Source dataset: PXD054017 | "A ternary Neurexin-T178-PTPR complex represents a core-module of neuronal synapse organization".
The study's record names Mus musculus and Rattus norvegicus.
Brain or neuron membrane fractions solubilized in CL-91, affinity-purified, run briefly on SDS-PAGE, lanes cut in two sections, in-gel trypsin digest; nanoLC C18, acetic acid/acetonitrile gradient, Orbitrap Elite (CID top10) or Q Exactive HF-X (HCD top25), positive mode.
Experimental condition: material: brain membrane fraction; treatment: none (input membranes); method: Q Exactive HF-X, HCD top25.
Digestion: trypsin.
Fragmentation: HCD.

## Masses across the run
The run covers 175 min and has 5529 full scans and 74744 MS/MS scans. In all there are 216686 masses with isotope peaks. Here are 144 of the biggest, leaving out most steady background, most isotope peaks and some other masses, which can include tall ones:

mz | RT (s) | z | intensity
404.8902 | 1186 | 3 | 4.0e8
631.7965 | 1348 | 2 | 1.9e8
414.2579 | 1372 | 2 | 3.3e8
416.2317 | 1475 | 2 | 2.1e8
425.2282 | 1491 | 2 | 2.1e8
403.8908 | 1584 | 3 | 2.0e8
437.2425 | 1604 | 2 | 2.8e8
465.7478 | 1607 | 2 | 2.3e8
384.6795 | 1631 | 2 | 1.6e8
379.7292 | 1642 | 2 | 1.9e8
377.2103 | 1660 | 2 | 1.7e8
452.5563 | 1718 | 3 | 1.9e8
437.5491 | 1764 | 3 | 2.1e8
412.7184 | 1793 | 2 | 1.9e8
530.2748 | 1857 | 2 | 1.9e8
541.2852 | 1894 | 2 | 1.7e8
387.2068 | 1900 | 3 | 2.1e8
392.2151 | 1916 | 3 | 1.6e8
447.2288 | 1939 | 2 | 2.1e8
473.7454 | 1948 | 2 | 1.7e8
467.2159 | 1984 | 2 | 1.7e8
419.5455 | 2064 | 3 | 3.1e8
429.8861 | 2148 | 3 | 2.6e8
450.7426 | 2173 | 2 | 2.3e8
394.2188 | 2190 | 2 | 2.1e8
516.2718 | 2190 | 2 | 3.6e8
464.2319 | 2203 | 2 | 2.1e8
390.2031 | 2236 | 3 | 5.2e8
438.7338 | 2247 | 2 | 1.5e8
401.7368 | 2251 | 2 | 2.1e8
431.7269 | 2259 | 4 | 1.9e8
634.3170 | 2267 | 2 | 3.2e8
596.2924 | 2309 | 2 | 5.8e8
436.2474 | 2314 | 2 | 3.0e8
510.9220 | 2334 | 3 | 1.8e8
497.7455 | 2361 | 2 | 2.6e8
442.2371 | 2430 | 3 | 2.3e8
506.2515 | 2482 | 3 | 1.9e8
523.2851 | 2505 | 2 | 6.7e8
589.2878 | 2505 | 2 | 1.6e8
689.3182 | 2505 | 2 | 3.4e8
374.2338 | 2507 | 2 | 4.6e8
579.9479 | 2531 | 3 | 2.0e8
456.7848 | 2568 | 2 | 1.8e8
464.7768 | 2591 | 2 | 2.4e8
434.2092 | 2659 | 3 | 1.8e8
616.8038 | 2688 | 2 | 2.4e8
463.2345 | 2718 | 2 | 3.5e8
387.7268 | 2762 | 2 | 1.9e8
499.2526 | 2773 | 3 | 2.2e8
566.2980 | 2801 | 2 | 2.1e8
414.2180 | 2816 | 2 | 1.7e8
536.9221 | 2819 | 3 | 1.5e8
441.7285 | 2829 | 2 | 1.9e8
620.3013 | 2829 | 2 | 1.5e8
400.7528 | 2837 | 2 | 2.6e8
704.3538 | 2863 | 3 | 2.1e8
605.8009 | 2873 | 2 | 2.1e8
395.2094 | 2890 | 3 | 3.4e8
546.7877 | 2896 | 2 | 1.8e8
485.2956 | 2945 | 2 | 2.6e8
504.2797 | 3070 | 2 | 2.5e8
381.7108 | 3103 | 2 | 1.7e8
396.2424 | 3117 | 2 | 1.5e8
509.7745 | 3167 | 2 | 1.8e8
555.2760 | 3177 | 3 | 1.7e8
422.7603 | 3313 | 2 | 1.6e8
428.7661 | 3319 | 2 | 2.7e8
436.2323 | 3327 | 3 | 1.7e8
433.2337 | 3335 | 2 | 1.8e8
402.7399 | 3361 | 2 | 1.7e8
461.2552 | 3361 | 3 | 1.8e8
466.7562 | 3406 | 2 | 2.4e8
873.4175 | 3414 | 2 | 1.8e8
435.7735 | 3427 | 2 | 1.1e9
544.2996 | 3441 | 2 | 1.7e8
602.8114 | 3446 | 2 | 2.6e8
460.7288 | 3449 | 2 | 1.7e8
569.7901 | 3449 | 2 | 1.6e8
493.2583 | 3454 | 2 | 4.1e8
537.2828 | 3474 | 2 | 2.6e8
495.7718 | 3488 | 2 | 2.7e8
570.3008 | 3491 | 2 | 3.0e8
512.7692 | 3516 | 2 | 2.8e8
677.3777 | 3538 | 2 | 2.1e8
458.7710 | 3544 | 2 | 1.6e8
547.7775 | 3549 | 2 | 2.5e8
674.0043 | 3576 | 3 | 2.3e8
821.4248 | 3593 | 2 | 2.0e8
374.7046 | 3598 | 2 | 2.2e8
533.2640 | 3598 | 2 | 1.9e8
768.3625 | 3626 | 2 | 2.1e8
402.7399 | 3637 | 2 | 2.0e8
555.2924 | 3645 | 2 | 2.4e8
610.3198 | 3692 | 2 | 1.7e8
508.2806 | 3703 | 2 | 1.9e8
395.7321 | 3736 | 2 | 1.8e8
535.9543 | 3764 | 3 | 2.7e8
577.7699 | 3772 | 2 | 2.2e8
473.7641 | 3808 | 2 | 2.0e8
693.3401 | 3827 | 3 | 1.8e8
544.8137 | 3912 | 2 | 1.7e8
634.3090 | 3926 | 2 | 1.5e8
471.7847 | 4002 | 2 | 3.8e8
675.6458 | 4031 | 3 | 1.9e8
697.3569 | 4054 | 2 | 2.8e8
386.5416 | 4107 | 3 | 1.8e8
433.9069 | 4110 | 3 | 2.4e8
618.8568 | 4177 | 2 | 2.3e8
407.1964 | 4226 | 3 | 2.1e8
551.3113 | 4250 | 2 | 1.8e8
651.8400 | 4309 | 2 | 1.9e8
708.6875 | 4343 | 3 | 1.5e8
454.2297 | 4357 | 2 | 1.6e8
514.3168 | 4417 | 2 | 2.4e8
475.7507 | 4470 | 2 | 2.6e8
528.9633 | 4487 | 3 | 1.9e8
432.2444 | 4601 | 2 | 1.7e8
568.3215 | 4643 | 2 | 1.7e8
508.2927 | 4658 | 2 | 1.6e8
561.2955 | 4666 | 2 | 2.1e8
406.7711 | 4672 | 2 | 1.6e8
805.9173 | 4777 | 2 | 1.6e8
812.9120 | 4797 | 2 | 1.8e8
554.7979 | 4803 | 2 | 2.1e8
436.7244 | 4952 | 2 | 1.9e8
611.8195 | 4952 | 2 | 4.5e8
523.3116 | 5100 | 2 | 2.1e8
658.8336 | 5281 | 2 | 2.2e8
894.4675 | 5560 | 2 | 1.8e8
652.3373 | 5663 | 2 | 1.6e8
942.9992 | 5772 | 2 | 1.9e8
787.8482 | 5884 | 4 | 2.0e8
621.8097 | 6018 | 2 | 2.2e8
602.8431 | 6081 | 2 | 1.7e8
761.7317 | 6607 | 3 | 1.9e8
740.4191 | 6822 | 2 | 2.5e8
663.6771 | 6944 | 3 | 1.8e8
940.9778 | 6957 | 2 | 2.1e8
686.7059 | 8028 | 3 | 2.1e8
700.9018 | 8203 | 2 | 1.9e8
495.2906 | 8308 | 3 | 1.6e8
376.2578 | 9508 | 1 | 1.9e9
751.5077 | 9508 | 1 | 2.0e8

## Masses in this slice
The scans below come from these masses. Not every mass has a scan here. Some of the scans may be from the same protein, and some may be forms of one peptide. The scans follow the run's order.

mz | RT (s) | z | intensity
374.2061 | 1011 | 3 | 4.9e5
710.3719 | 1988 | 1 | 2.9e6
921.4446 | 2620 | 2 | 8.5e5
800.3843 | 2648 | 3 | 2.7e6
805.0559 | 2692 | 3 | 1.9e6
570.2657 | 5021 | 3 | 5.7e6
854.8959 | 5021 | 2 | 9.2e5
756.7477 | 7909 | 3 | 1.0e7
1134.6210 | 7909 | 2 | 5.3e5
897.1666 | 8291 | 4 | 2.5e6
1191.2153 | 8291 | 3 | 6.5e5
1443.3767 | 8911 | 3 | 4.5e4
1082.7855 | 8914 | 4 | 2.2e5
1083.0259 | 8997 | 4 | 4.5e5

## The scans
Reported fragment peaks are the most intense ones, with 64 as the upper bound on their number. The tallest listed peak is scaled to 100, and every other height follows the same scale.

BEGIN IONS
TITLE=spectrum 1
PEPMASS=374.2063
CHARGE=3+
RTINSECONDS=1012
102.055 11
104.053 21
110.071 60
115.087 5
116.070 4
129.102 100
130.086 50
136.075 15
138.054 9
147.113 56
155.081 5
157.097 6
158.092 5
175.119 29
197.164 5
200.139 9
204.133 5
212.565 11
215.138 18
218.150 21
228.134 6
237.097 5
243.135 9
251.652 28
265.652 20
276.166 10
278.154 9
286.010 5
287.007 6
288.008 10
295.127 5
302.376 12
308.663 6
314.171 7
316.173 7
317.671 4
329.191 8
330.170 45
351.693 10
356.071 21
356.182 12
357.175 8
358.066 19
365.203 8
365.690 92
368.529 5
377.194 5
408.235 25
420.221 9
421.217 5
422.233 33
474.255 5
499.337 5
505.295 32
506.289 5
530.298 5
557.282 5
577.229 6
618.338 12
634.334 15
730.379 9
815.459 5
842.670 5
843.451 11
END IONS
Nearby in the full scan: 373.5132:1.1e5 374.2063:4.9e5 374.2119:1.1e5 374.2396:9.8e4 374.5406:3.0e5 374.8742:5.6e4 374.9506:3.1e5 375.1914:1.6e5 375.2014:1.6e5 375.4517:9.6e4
What each peak is: 147.113 y1 | 278.154 y2 | 530.298 b4 | 265.652 b4^2 | 330.170 b5^2 | 730.379 b6 | 365.690 b6^2 | 843.451 b7 | 422.233 b7^2 | 129.102 y1-H2O | 130.086 y1-NH3 | 356.182 y6-NH3^2 | 357.175 b6-NH3^2 | 815.459 a7 | 368.529 precursor-NH3^3 | 314.171 internal-EAL | 316.173 internal-ALM | 102.055 immonium E | 104.053 immonium M | 110.071 immonium H
Rank 1: HRVHEALMK - firm, 98%
Protein: Sodium-driven chloride bicarbonate exchanger (Slc4a10, Q5DTL9)

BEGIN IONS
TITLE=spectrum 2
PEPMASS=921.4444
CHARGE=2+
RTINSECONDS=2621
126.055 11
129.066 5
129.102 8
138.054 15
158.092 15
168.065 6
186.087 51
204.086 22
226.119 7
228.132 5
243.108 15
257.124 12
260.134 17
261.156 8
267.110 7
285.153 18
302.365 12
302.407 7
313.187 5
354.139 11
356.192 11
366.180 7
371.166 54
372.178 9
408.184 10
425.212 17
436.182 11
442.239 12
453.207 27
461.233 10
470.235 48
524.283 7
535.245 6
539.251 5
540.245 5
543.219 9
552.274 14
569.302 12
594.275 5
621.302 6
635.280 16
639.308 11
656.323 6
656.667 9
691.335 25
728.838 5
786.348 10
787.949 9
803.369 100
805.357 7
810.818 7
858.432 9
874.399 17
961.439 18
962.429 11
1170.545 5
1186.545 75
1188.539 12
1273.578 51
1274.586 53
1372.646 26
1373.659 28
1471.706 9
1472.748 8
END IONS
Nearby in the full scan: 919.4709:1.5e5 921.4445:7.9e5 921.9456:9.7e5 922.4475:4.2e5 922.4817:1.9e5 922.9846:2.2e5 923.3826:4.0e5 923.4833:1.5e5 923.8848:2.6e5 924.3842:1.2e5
What each peak is: 261.156 y2 | 461.233 y4 | 635.280 y5 | 803.369 y7 | 874.399 y8 | 961.439 y9 | 1186.545 y11 | 1273.578 y12 | 1372.646 y13 | 1471.706 y14 | 186.087 b2 | 243.108 b3 | 371.166 b4 | 470.235 b5 | 569.302 b6 | 129.102 y1-H2O | 786.348 y7-NH3 | 354.139 b4-NH3 | 453.207 b5-NH3 | 552.274 b6-NH3 | 639.308 b7-NH3 | 158.092 a2 | 442.239 a5 | 129.066 internal-AG | 226.119 internal-PQ | 228.132 internal-QV | 257.124 internal-AGQ | 285.153 internal-GQV | 356.192 internal-AGQV | 543.219 internal-PAC(pam)AE | 962.429 y9 isotope | 1274.586 y12 isotope | 1373.659 y13 isotope
Rank 1: NAGQVVSPQSAPAC(pam)AENK - fair, 75%
Protein: Sodium-driven chloride bicarbonate exchanger (Slc4a10, Q5DTL9), if the peptide is right

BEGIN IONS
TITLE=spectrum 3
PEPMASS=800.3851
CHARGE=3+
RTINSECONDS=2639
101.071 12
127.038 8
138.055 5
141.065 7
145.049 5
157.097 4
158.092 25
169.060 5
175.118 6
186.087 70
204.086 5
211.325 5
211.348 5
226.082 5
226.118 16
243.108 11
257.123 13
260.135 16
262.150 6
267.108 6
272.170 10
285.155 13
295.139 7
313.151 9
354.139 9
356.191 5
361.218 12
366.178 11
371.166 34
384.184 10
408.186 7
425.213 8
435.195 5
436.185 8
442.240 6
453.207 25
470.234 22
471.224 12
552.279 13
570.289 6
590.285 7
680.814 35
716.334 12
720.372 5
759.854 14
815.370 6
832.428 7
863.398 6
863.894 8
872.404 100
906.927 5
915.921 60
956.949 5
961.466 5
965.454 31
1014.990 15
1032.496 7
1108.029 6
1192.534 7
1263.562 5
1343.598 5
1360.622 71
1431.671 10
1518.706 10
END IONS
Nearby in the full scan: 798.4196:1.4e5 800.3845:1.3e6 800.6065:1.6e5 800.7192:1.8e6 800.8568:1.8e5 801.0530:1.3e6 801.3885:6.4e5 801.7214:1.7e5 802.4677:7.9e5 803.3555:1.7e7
What each peak is: 175.118 y1 | 262.150 y2 | 361.218 y3 | 590.285 y5 | 832.428 y7 | 961.466 y8 | 1032.496 y9 | 1192.534 y10 | 1263.562 y11 | 1360.622 y12 | 680.814 y12^2 | 1431.671 y13 | 716.334 y13^2 | 759.854 y14^2 | 872.404 y16^2 | 915.921 y17^2 | 965.454 y18^2 | 1014.990 y19^2 | 186.087 b2 | 243.108 b3 | 371.166 b4 | 470.234 b5 | 1343.598 y12-NH3 | 863.398 y16-H2O^2 | 863.894 y16-NH3^2 | 956.949 y18-NH3^2 | 169.060 b2-NH3 | 226.082 b3-NH3 | 354.139 b4-NH3 | 453.207 b5-NH3 | 552.279 b6-NH3 | 158.092 a2 | 442.240 a5 | 226.118 internal-PQ | 257.123 internal-AGQ | 285.155 internal-GQV | 295.139 internal-SPQ-H2O | 313.151 internal-SPQ | 356.191 internal-AGQV | 384.184 internal-PQSA | 101.071 immonium Q
Rank 1: NAGQVVSPQSAPAC(cam)AENKNDVSR - firm, 99%
Protein: Sodium-driven chloride bicarbonate exchanger (Slc4a10, Q5DTL9)

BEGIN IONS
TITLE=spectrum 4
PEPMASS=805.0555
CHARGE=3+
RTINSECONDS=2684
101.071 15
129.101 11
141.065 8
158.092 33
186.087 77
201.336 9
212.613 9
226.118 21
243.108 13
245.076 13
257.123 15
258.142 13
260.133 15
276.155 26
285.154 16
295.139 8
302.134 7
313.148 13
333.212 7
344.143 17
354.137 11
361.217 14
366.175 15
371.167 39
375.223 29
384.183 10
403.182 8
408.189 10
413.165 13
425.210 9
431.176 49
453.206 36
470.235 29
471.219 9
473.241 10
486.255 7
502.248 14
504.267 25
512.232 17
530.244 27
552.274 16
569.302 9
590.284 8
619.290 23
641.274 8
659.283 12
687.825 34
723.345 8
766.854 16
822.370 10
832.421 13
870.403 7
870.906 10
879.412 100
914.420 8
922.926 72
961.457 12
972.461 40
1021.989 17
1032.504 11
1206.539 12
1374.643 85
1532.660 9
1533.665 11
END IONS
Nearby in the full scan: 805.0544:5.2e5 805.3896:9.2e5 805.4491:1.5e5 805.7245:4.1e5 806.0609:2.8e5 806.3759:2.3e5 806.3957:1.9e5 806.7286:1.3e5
Compared with scan 3, this peptide measures about 14.01 Da heavier. Shared peaks include scan 3's b3, b4, b5, y3, y5, y7, y8 and y9. Moved by the same mass, divided by the ion's charge: scan 3's y10 to 1206.539, y12 to 1374.643, y12^2 to 687.825, y13^2 to 723.345, y14^2 to 766.854.
What each peak is: 361.217 y3 | 590.284 y5 | 832.421 y7 | 961.457 y8 | 1032.504 y9 | 1206.539 y10 | 1374.643 y12 | 687.825 y12^2 | 723.345 y13^2 | 766.854 y14^2 | 879.412 y16^2 | 922.926 y17^2 | 972.461 y18^2 | 1021.989 y19^2 | 186.087 b2 | 243.108 b3 | 371.167 b4 | 470.235 b5 | 569.302 b6 | 822.370 y15-NH3^2 | 870.403 y16-H2O^2 | 870.906 y16-NH3^2 | 914.420 y17-NH3^2 | 354.137 b4-NH3 | 453.206 b5-NH3 | 552.274 b6-NH3 | 158.092 a2 | 226.118 internal-PQ | 257.123 internal-AGQ | 285.154 internal-GQV | 295.139 internal-SPQ-H2O | 302.134 internal-DVS | 313.148 internal-SPQ | 384.183 internal-PQSA | 101.071 immonium Q
Rank 1: NAGQVVSPQSAPAC(pam)AENKNDVSR - fair, 75%
Protein: Sodium-driven chloride bicarbonate exchanger (Slc4a10, Q5DTL9), if the peptide is right

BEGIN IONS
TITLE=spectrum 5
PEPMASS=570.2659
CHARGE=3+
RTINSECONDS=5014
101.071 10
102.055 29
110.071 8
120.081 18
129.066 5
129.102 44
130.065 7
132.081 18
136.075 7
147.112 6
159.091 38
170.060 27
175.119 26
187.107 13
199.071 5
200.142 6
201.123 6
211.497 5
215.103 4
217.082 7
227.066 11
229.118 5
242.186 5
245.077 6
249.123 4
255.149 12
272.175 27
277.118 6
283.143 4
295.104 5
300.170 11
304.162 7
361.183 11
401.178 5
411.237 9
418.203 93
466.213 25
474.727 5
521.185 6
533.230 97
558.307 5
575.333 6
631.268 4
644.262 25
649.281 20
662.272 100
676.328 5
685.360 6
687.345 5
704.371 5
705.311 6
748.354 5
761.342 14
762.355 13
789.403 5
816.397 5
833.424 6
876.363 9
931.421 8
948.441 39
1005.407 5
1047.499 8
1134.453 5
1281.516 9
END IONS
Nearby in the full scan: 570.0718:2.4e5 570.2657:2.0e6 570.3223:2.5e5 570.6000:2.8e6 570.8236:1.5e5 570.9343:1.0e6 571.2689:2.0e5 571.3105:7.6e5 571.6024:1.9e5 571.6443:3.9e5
What each peak is: 175.119 y1 | 304.162 y2 | 361.183 y3 | 418.203 y4 | 533.230 y5 | 662.272 y6 | 761.342 y7 | 876.363 y8 | 1005.407 y9 | 1134.453 y10 | 1281.516 y11 | 705.311 y12^2 | 300.170 b2 | 575.333 b4 | 704.371 b5 | 833.424 b6 | 948.441 b7 | 474.727 b7^2 | 1047.499 b8 | 401.178 y4-NH3 | 644.262 y6-H2O | 411.237 b3-NH3 | 558.307 b4-NH3 | 687.345 b5-NH3 | 816.397 b6-NH3 | 931.421 b7-NH3 | 466.213 b7-NH3^2 | 272.175 a2 | 187.107 internal-DV-CO | 201.123 internal-VE-CO | 215.103 internal-DV | 217.082 internal-ED-CO | 227.066 internal-ED-H2O | 229.118 internal-VE | 242.186 internal-LK | 245.077 internal-ED | 249.123 internal-FE-CO | 277.118 internal-FE | 521.185 internal-FEED | 102.055 immonium E | 120.081 immonium F | 159.091 immonium W | 762.355 y7 isotope
Rank 1: WLKFEEDVEDGGER - firm, 99%
Protein: Sodium-driven chloride bicarbonate exchanger (Slc4a10, Q5DTL9) (or a close relative)

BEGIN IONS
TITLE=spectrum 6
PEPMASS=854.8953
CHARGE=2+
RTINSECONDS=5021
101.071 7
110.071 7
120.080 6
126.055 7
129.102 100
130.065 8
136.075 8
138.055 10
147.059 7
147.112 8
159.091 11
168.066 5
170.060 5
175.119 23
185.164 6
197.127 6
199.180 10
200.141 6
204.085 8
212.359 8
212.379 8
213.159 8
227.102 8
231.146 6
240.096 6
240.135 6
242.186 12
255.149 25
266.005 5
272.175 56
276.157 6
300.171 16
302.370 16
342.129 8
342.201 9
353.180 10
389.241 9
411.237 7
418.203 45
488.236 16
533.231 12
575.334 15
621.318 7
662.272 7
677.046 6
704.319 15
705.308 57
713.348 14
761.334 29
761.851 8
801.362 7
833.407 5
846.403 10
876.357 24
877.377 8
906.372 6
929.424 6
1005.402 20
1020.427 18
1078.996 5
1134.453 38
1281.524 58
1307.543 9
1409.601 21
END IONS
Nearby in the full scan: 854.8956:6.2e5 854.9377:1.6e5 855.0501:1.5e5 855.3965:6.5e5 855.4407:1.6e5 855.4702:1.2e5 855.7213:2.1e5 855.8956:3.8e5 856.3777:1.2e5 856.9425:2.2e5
Same neutral mass as scan 5, in a different charge state and at about the same time. The peaks in common include scan 5's y5, y6, y7, y8, y9, y10, y11 and y12^2.
What each peak is: 175.119 y1 | 418.203 y4 | 533.231 y5 | 662.272 y6 | 761.334 y7 | 876.357 y8 | 1005.402 y9 | 1134.453 y10 | 1281.524 y11 | 1409.601 y12 | 705.308 y12^2 | 761.851 y13^2 | 300.171 b2 | 575.334 b4 | 833.407 b6 | 411.237 b3-NH3 | 272.175 a2 | 242.186 internal-LK | 120.080 immonium F | 159.091 immonium W
Rank 1: WLKFEEDVEDGGER - firm, 99%
Protein: Sodium-driven chloride bicarbonate exchanger (Slc4a10, Q5DTL9) (or a close relative)

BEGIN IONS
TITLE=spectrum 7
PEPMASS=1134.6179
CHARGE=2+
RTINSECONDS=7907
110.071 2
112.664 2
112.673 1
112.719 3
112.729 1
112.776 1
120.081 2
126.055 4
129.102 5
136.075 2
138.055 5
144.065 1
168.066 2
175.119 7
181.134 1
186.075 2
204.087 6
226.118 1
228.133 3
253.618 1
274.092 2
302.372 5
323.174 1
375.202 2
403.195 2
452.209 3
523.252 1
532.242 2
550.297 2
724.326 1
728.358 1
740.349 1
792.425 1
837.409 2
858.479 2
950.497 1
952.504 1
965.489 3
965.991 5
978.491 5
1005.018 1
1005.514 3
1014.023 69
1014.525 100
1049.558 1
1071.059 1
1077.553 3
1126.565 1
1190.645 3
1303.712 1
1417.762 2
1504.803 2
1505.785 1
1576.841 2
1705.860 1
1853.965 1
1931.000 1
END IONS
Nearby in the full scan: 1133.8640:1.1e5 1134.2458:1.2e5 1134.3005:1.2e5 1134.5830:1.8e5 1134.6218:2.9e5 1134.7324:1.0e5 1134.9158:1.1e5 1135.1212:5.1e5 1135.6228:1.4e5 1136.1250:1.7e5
What each peak is: 175.119 y1 | 550.297 y4 | 792.425 y6 | 978.491 y8 | 1077.553 y9 | 1190.645 y10 | 1303.712 y11 | 1417.762 y12 | 1504.803 y13 | 1014.023 y19^2 | 965.489 b10 | 1005.018 y19-H2O^2 | 1005.514 y19-NH3^2 | 226.118 internal-PGA | 323.174 internal-PPGA | 452.209 internal-PPGAE | 523.252 internal-PPGAEA | 120.081 immonium F | 1014.525 y19^2 isotope | 1505.785 y13 isotope
Rank 1: KIPPGAEASNILVGELEFLDR - firm, 99%
Protein: Sodium-driven chloride bicarbonate exchanger (Slc4a10, Q5DTL9)

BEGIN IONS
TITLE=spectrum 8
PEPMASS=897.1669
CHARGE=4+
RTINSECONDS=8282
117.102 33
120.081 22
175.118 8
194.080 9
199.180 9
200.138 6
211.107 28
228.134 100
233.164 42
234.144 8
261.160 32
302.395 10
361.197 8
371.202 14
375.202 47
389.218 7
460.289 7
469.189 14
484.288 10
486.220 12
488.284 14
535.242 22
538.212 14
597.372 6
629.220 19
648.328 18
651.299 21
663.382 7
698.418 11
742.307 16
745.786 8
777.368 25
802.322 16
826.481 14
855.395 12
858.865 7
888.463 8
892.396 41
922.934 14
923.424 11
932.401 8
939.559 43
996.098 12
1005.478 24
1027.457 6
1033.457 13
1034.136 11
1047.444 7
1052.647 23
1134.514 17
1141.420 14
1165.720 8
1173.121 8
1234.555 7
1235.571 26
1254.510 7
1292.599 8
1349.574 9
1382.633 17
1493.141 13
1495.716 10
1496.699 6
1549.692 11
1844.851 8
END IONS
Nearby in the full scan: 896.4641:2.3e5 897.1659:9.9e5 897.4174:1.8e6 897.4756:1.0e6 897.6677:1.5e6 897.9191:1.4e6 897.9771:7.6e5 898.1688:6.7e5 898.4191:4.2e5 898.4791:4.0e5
What each peak is: 175.118 y1 | 361.197 y2 | 535.242 y3 | 648.328 y4 | 777.368 y5 | 892.396 y6 | 1005.478 y7 | 1134.514 y8 | 1235.571 y9 | 1382.633 y10 | 1495.716 y11 | 1844.851 y14 | 922.934 y14^2 | 1234.555 y19^2 | 1349.574 y21^2 | 1493.141 y24^2 | 1549.692 y25^2 | 1033.457 y25^3 | 228.134 b2 | 375.202 b3 | 488.284 b4 | 211.107 b2-NH3 | 200.138 a2 | 460.289 a4 | 233.164 internal-FI-CO | 261.160 internal-FI | 389.218 internal-QFI | 120.081 immonium F | 923.424 y14^2 isotope | 1496.699 y11 isotope
Rank 1: VQFILGTEDDDEEHLPHDLFTELDEIC(pam)WR - tentative, 45% or VQFILGTEDDDEEHIPHDLFTELDEIC(pam)WR - tentative, 45%
These differ only by I and L, which have the same mass.
Protein: Sodium-driven chloride bicarbonate exchanger (Slc4a10, Q5DTL9)

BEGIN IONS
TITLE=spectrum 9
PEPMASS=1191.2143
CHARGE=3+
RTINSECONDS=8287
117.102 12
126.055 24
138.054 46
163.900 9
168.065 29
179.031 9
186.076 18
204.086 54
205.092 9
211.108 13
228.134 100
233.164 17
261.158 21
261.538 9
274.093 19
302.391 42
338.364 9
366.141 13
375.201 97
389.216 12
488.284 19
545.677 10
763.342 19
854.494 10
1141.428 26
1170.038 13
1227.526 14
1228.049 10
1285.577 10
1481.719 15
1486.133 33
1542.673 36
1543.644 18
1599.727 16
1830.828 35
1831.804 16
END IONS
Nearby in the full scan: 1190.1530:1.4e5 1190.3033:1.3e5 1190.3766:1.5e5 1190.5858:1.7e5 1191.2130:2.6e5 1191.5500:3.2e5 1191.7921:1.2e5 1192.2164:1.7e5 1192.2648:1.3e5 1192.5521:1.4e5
What each peak is: 1830.828 y14 | 1170.038 y18^2 | 1486.133 y24^2 | 1542.673 y25^2 | 228.134 b2 | 375.201 b3 | 488.284 b4 | 211.108 b2-NH3 | 233.164 internal-FI-CO | 261.158 internal-FI | 389.216 internal-QFI | 1831.804 y14 isotope
Rank 1: VQFILGTEDDDEEHLPHDLFTELDEIC(cam)WR - tentative, 45% or VQFILGTEDDDEEHIPHDLFTELDEIC(cam)WR - tentative, 45%
These differ only by I and L, which have the same mass.
Protein: Sodium-driven chloride bicarbonate exchanger (Slc4a10, Q5DTL9)

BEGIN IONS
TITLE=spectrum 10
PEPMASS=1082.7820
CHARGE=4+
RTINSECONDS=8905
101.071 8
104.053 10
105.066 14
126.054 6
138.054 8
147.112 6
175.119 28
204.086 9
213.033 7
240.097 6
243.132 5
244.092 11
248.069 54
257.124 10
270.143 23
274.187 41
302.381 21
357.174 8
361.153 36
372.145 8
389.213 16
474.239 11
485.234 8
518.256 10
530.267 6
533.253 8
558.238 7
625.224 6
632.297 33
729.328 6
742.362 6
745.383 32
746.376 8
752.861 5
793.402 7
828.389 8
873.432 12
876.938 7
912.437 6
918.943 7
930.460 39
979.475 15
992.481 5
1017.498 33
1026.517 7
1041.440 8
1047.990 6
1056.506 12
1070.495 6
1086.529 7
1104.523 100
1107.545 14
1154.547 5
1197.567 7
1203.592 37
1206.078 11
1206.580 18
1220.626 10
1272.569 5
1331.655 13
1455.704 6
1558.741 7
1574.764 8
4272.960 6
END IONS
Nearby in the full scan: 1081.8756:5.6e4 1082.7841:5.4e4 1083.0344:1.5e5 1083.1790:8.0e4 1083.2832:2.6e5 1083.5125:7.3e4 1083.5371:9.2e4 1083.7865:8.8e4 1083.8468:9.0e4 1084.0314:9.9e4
What each peak is: 175.119 y1 | 274.187 y2 | 389.213 y3 | 518.256 y4 | 632.297 y5 | 745.383 y6 | 873.432 y7 | 930.460 y8 | 1017.498 y9 | 1104.523 y10 | 1203.592 y11 | 1331.655 y12 | 248.069 b2 | 361.153 b3 | 474.239 b4 | 1056.506 b19^2 | 1206.078 b22^2 | 729.328 b7-NH3 | 828.389 b8-NH3 | 918.943 b17-NH3^2 | 1047.990 b19-NH3^2 | 1197.567 b22-NH3^2 | 243.132 internal-IE | 244.092 internal-DQ | 257.124 internal-QQ | 357.174 internal-LDQ | 372.145 internal-DQQ | 485.234 internal-LDQQ | 101.071 immonium Q | 104.053 immonium M | 746.376 y6 isotope | 1206.580 b22^2 isotope
Rank 1: SC(cam)ILNGTVLLDMHANTIEEIADMVLDQQVSSGQLNEDVR - tentative, 50% or SC(cam)ILNGTVLLDMHANTLEEIADMVLDQQVSSGQLNEDVR - tentative, 50%
These differ only by I and L, which have the same mass.
Protein: Sodium-driven chloride bicarbonate exchanger (Slc4a10, Q5DTL9)

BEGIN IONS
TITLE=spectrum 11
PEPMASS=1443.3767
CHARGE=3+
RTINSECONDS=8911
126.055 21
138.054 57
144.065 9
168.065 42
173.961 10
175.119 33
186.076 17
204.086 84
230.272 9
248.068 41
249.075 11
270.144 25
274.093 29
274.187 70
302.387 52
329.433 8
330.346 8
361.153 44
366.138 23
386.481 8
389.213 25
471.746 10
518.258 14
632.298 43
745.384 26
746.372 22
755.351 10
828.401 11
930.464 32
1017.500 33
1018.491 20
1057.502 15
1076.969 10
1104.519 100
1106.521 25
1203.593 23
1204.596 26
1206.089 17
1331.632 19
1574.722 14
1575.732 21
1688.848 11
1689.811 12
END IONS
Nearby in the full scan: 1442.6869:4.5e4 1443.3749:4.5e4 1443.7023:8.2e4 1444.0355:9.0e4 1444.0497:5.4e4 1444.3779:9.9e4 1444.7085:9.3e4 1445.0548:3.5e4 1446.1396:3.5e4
What each peak is: 175.119 y1 | 274.187 y2 | 389.213 y3 | 518.258 y4 | 632.298 y5 | 745.384 y6 | 930.464 y8 | 1017.500 y9 | 1104.519 y10 | 1203.593 y11 | 1331.632 y12 | 1574.722 y14 | 248.068 b2 | 361.153 b3 | 1206.089 b22^2 | 828.401 b8-NH3 | 249.075 b2 isotope | 1018.491 y9 isotope | 1204.596 y11 isotope | 1575.732 y14 isotope
Rank 1: SC(cam)ILNGTVLLDMHANTIEEIADMVLDQQVSSGQLNEDVR - tentative, 45% or SC(cam)ILNGTVLLDMHANTLEEIADMVLDQQVSSGQLNEDVR - tentative, 45%
These differ only by I and L, which have the same mass.
Protein: Sodium-driven chloride bicarbonate exchanger (Slc4a10, Q5DTL9)

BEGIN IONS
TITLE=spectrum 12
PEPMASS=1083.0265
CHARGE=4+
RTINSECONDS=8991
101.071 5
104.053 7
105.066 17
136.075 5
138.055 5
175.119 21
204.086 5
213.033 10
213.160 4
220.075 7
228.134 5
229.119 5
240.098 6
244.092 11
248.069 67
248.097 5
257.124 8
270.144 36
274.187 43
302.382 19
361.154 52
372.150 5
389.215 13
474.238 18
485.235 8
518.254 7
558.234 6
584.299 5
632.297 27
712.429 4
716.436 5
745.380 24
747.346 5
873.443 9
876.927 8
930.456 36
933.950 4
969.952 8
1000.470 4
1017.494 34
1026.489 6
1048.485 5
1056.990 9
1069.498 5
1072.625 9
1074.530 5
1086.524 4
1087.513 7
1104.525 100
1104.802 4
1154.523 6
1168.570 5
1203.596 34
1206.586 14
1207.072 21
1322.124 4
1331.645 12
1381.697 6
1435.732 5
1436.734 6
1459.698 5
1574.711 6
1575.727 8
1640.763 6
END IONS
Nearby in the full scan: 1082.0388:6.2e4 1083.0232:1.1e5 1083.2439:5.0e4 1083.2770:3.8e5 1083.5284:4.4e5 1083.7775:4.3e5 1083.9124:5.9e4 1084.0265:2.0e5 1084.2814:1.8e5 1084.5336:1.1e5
What each peak is: 175.119 y1 | 274.187 y2 | 389.215 y3 | 518.254 y4 | 632.297 y5 | 745.380 y6 | 873.443 y7 | 930.456 y8 | 1017.494 y9 | 1104.525 y10 | 1203.596 y11 | 1331.645 y12 | 1459.698 y13 | 1574.711 y14 | 1086.524 y29^3 | 248.069 b2 | 361.154 b3 | 474.238 b4 | 747.346 b7 | 1640.763 b15 | 1056.990 b19^2 | 1206.586 b22^2 | 1000.470 y9-NH3 | 1087.513 y10-NH3 | 1048.485 b19-NH3^2 | 220.075 a2 | 213.160 internal-VL | 228.134 internal-QV | 229.119 internal-LN(deam) | 244.092 internal-DQ | 257.124 internal-QQ | 372.150 internal-DQQ | 485.235 internal-LDQQ | 101.071 immonium Q | 104.053 immonium M | 1207.072 b22^2 isotope | 1575.727 y14 isotope
Rank 1: SC(cam)ILN(deam)GTVLLDMHANTIEEIADMVLDQQVSSGQLNEDVR - tentative, 45% or SC(cam)ILN(deam)GTVLLDMHANTLEEIADMVLDQQVSSGQLNEDVR - tentative, 45%
These differ only by I and L, which have the same mass.
Protein: Sodium-driven chloride bicarbonate exchanger (Slc4a10, Q5DTL9)

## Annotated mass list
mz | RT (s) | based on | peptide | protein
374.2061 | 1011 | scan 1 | HRVHEALMK | Slc4a10
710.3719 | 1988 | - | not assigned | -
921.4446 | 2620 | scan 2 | NAGQVVSPQSAPAC(pam)AENK (uncertain) | Slc4a10, if the peptide is right
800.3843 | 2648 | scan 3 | NAGQVVSPQSAPAC(cam)AENKNDVSR | Slc4a10
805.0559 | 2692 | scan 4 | NAGQVVSPQSAPAC(pam)AENKNDVSR (uncertain) | Slc4a10, if the peptide is right
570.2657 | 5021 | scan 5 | WLKFEEDVEDGGER | Slc4a10 (or a close relative)
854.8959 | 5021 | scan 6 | WLKFEEDVEDGGER | Slc4a10 (or a close relative)
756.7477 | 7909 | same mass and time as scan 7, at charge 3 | KIPPGAEASNILVGELEFLDR | Slc4a10
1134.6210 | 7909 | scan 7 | KIPPGAEASNILVGELEFLDR | Slc4a10
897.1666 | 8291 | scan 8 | VQFILGTEDDDEEHLPHDLFTELDEIC(pam)WR (I or L uncertain) | Slc4a10
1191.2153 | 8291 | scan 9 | VQFILGTEDDDEEHLPHDLFTELDEIC(cam)WR (I or L uncertain) | Slc4a10
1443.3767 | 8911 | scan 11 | SC(cam)ILNGTVLLDMHANTIEEIADMVLDQQVSSGQLNEDVR (I or L uncertain) | Slc4a10
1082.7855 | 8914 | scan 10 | SC(cam)ILNGTVLLDMHANTIEEIADMVLDQQVSSGQLNEDVR (I or L uncertain) | Slc4a10
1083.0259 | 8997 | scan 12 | SC(cam)ILN(deam)GTVLLDMHANTIEEIADMVLDQQVSSGQLNEDVR (I or L uncertain) | Slc4a10

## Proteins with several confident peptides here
- Scans 1, 3, 5, 6, 7, 8, 9, 10, 11 and 12: 6 peptides of Sodium-driven chloride bicarbonate exchanger (Slc4a10, Q5DTL9). These scans cover residues 99-127, 140-153, 172-219, 255-277 and 324-344 of its 1118 residues. 1 of the peptides could also come from a close relative. Scans 2 and 4 may belong here too.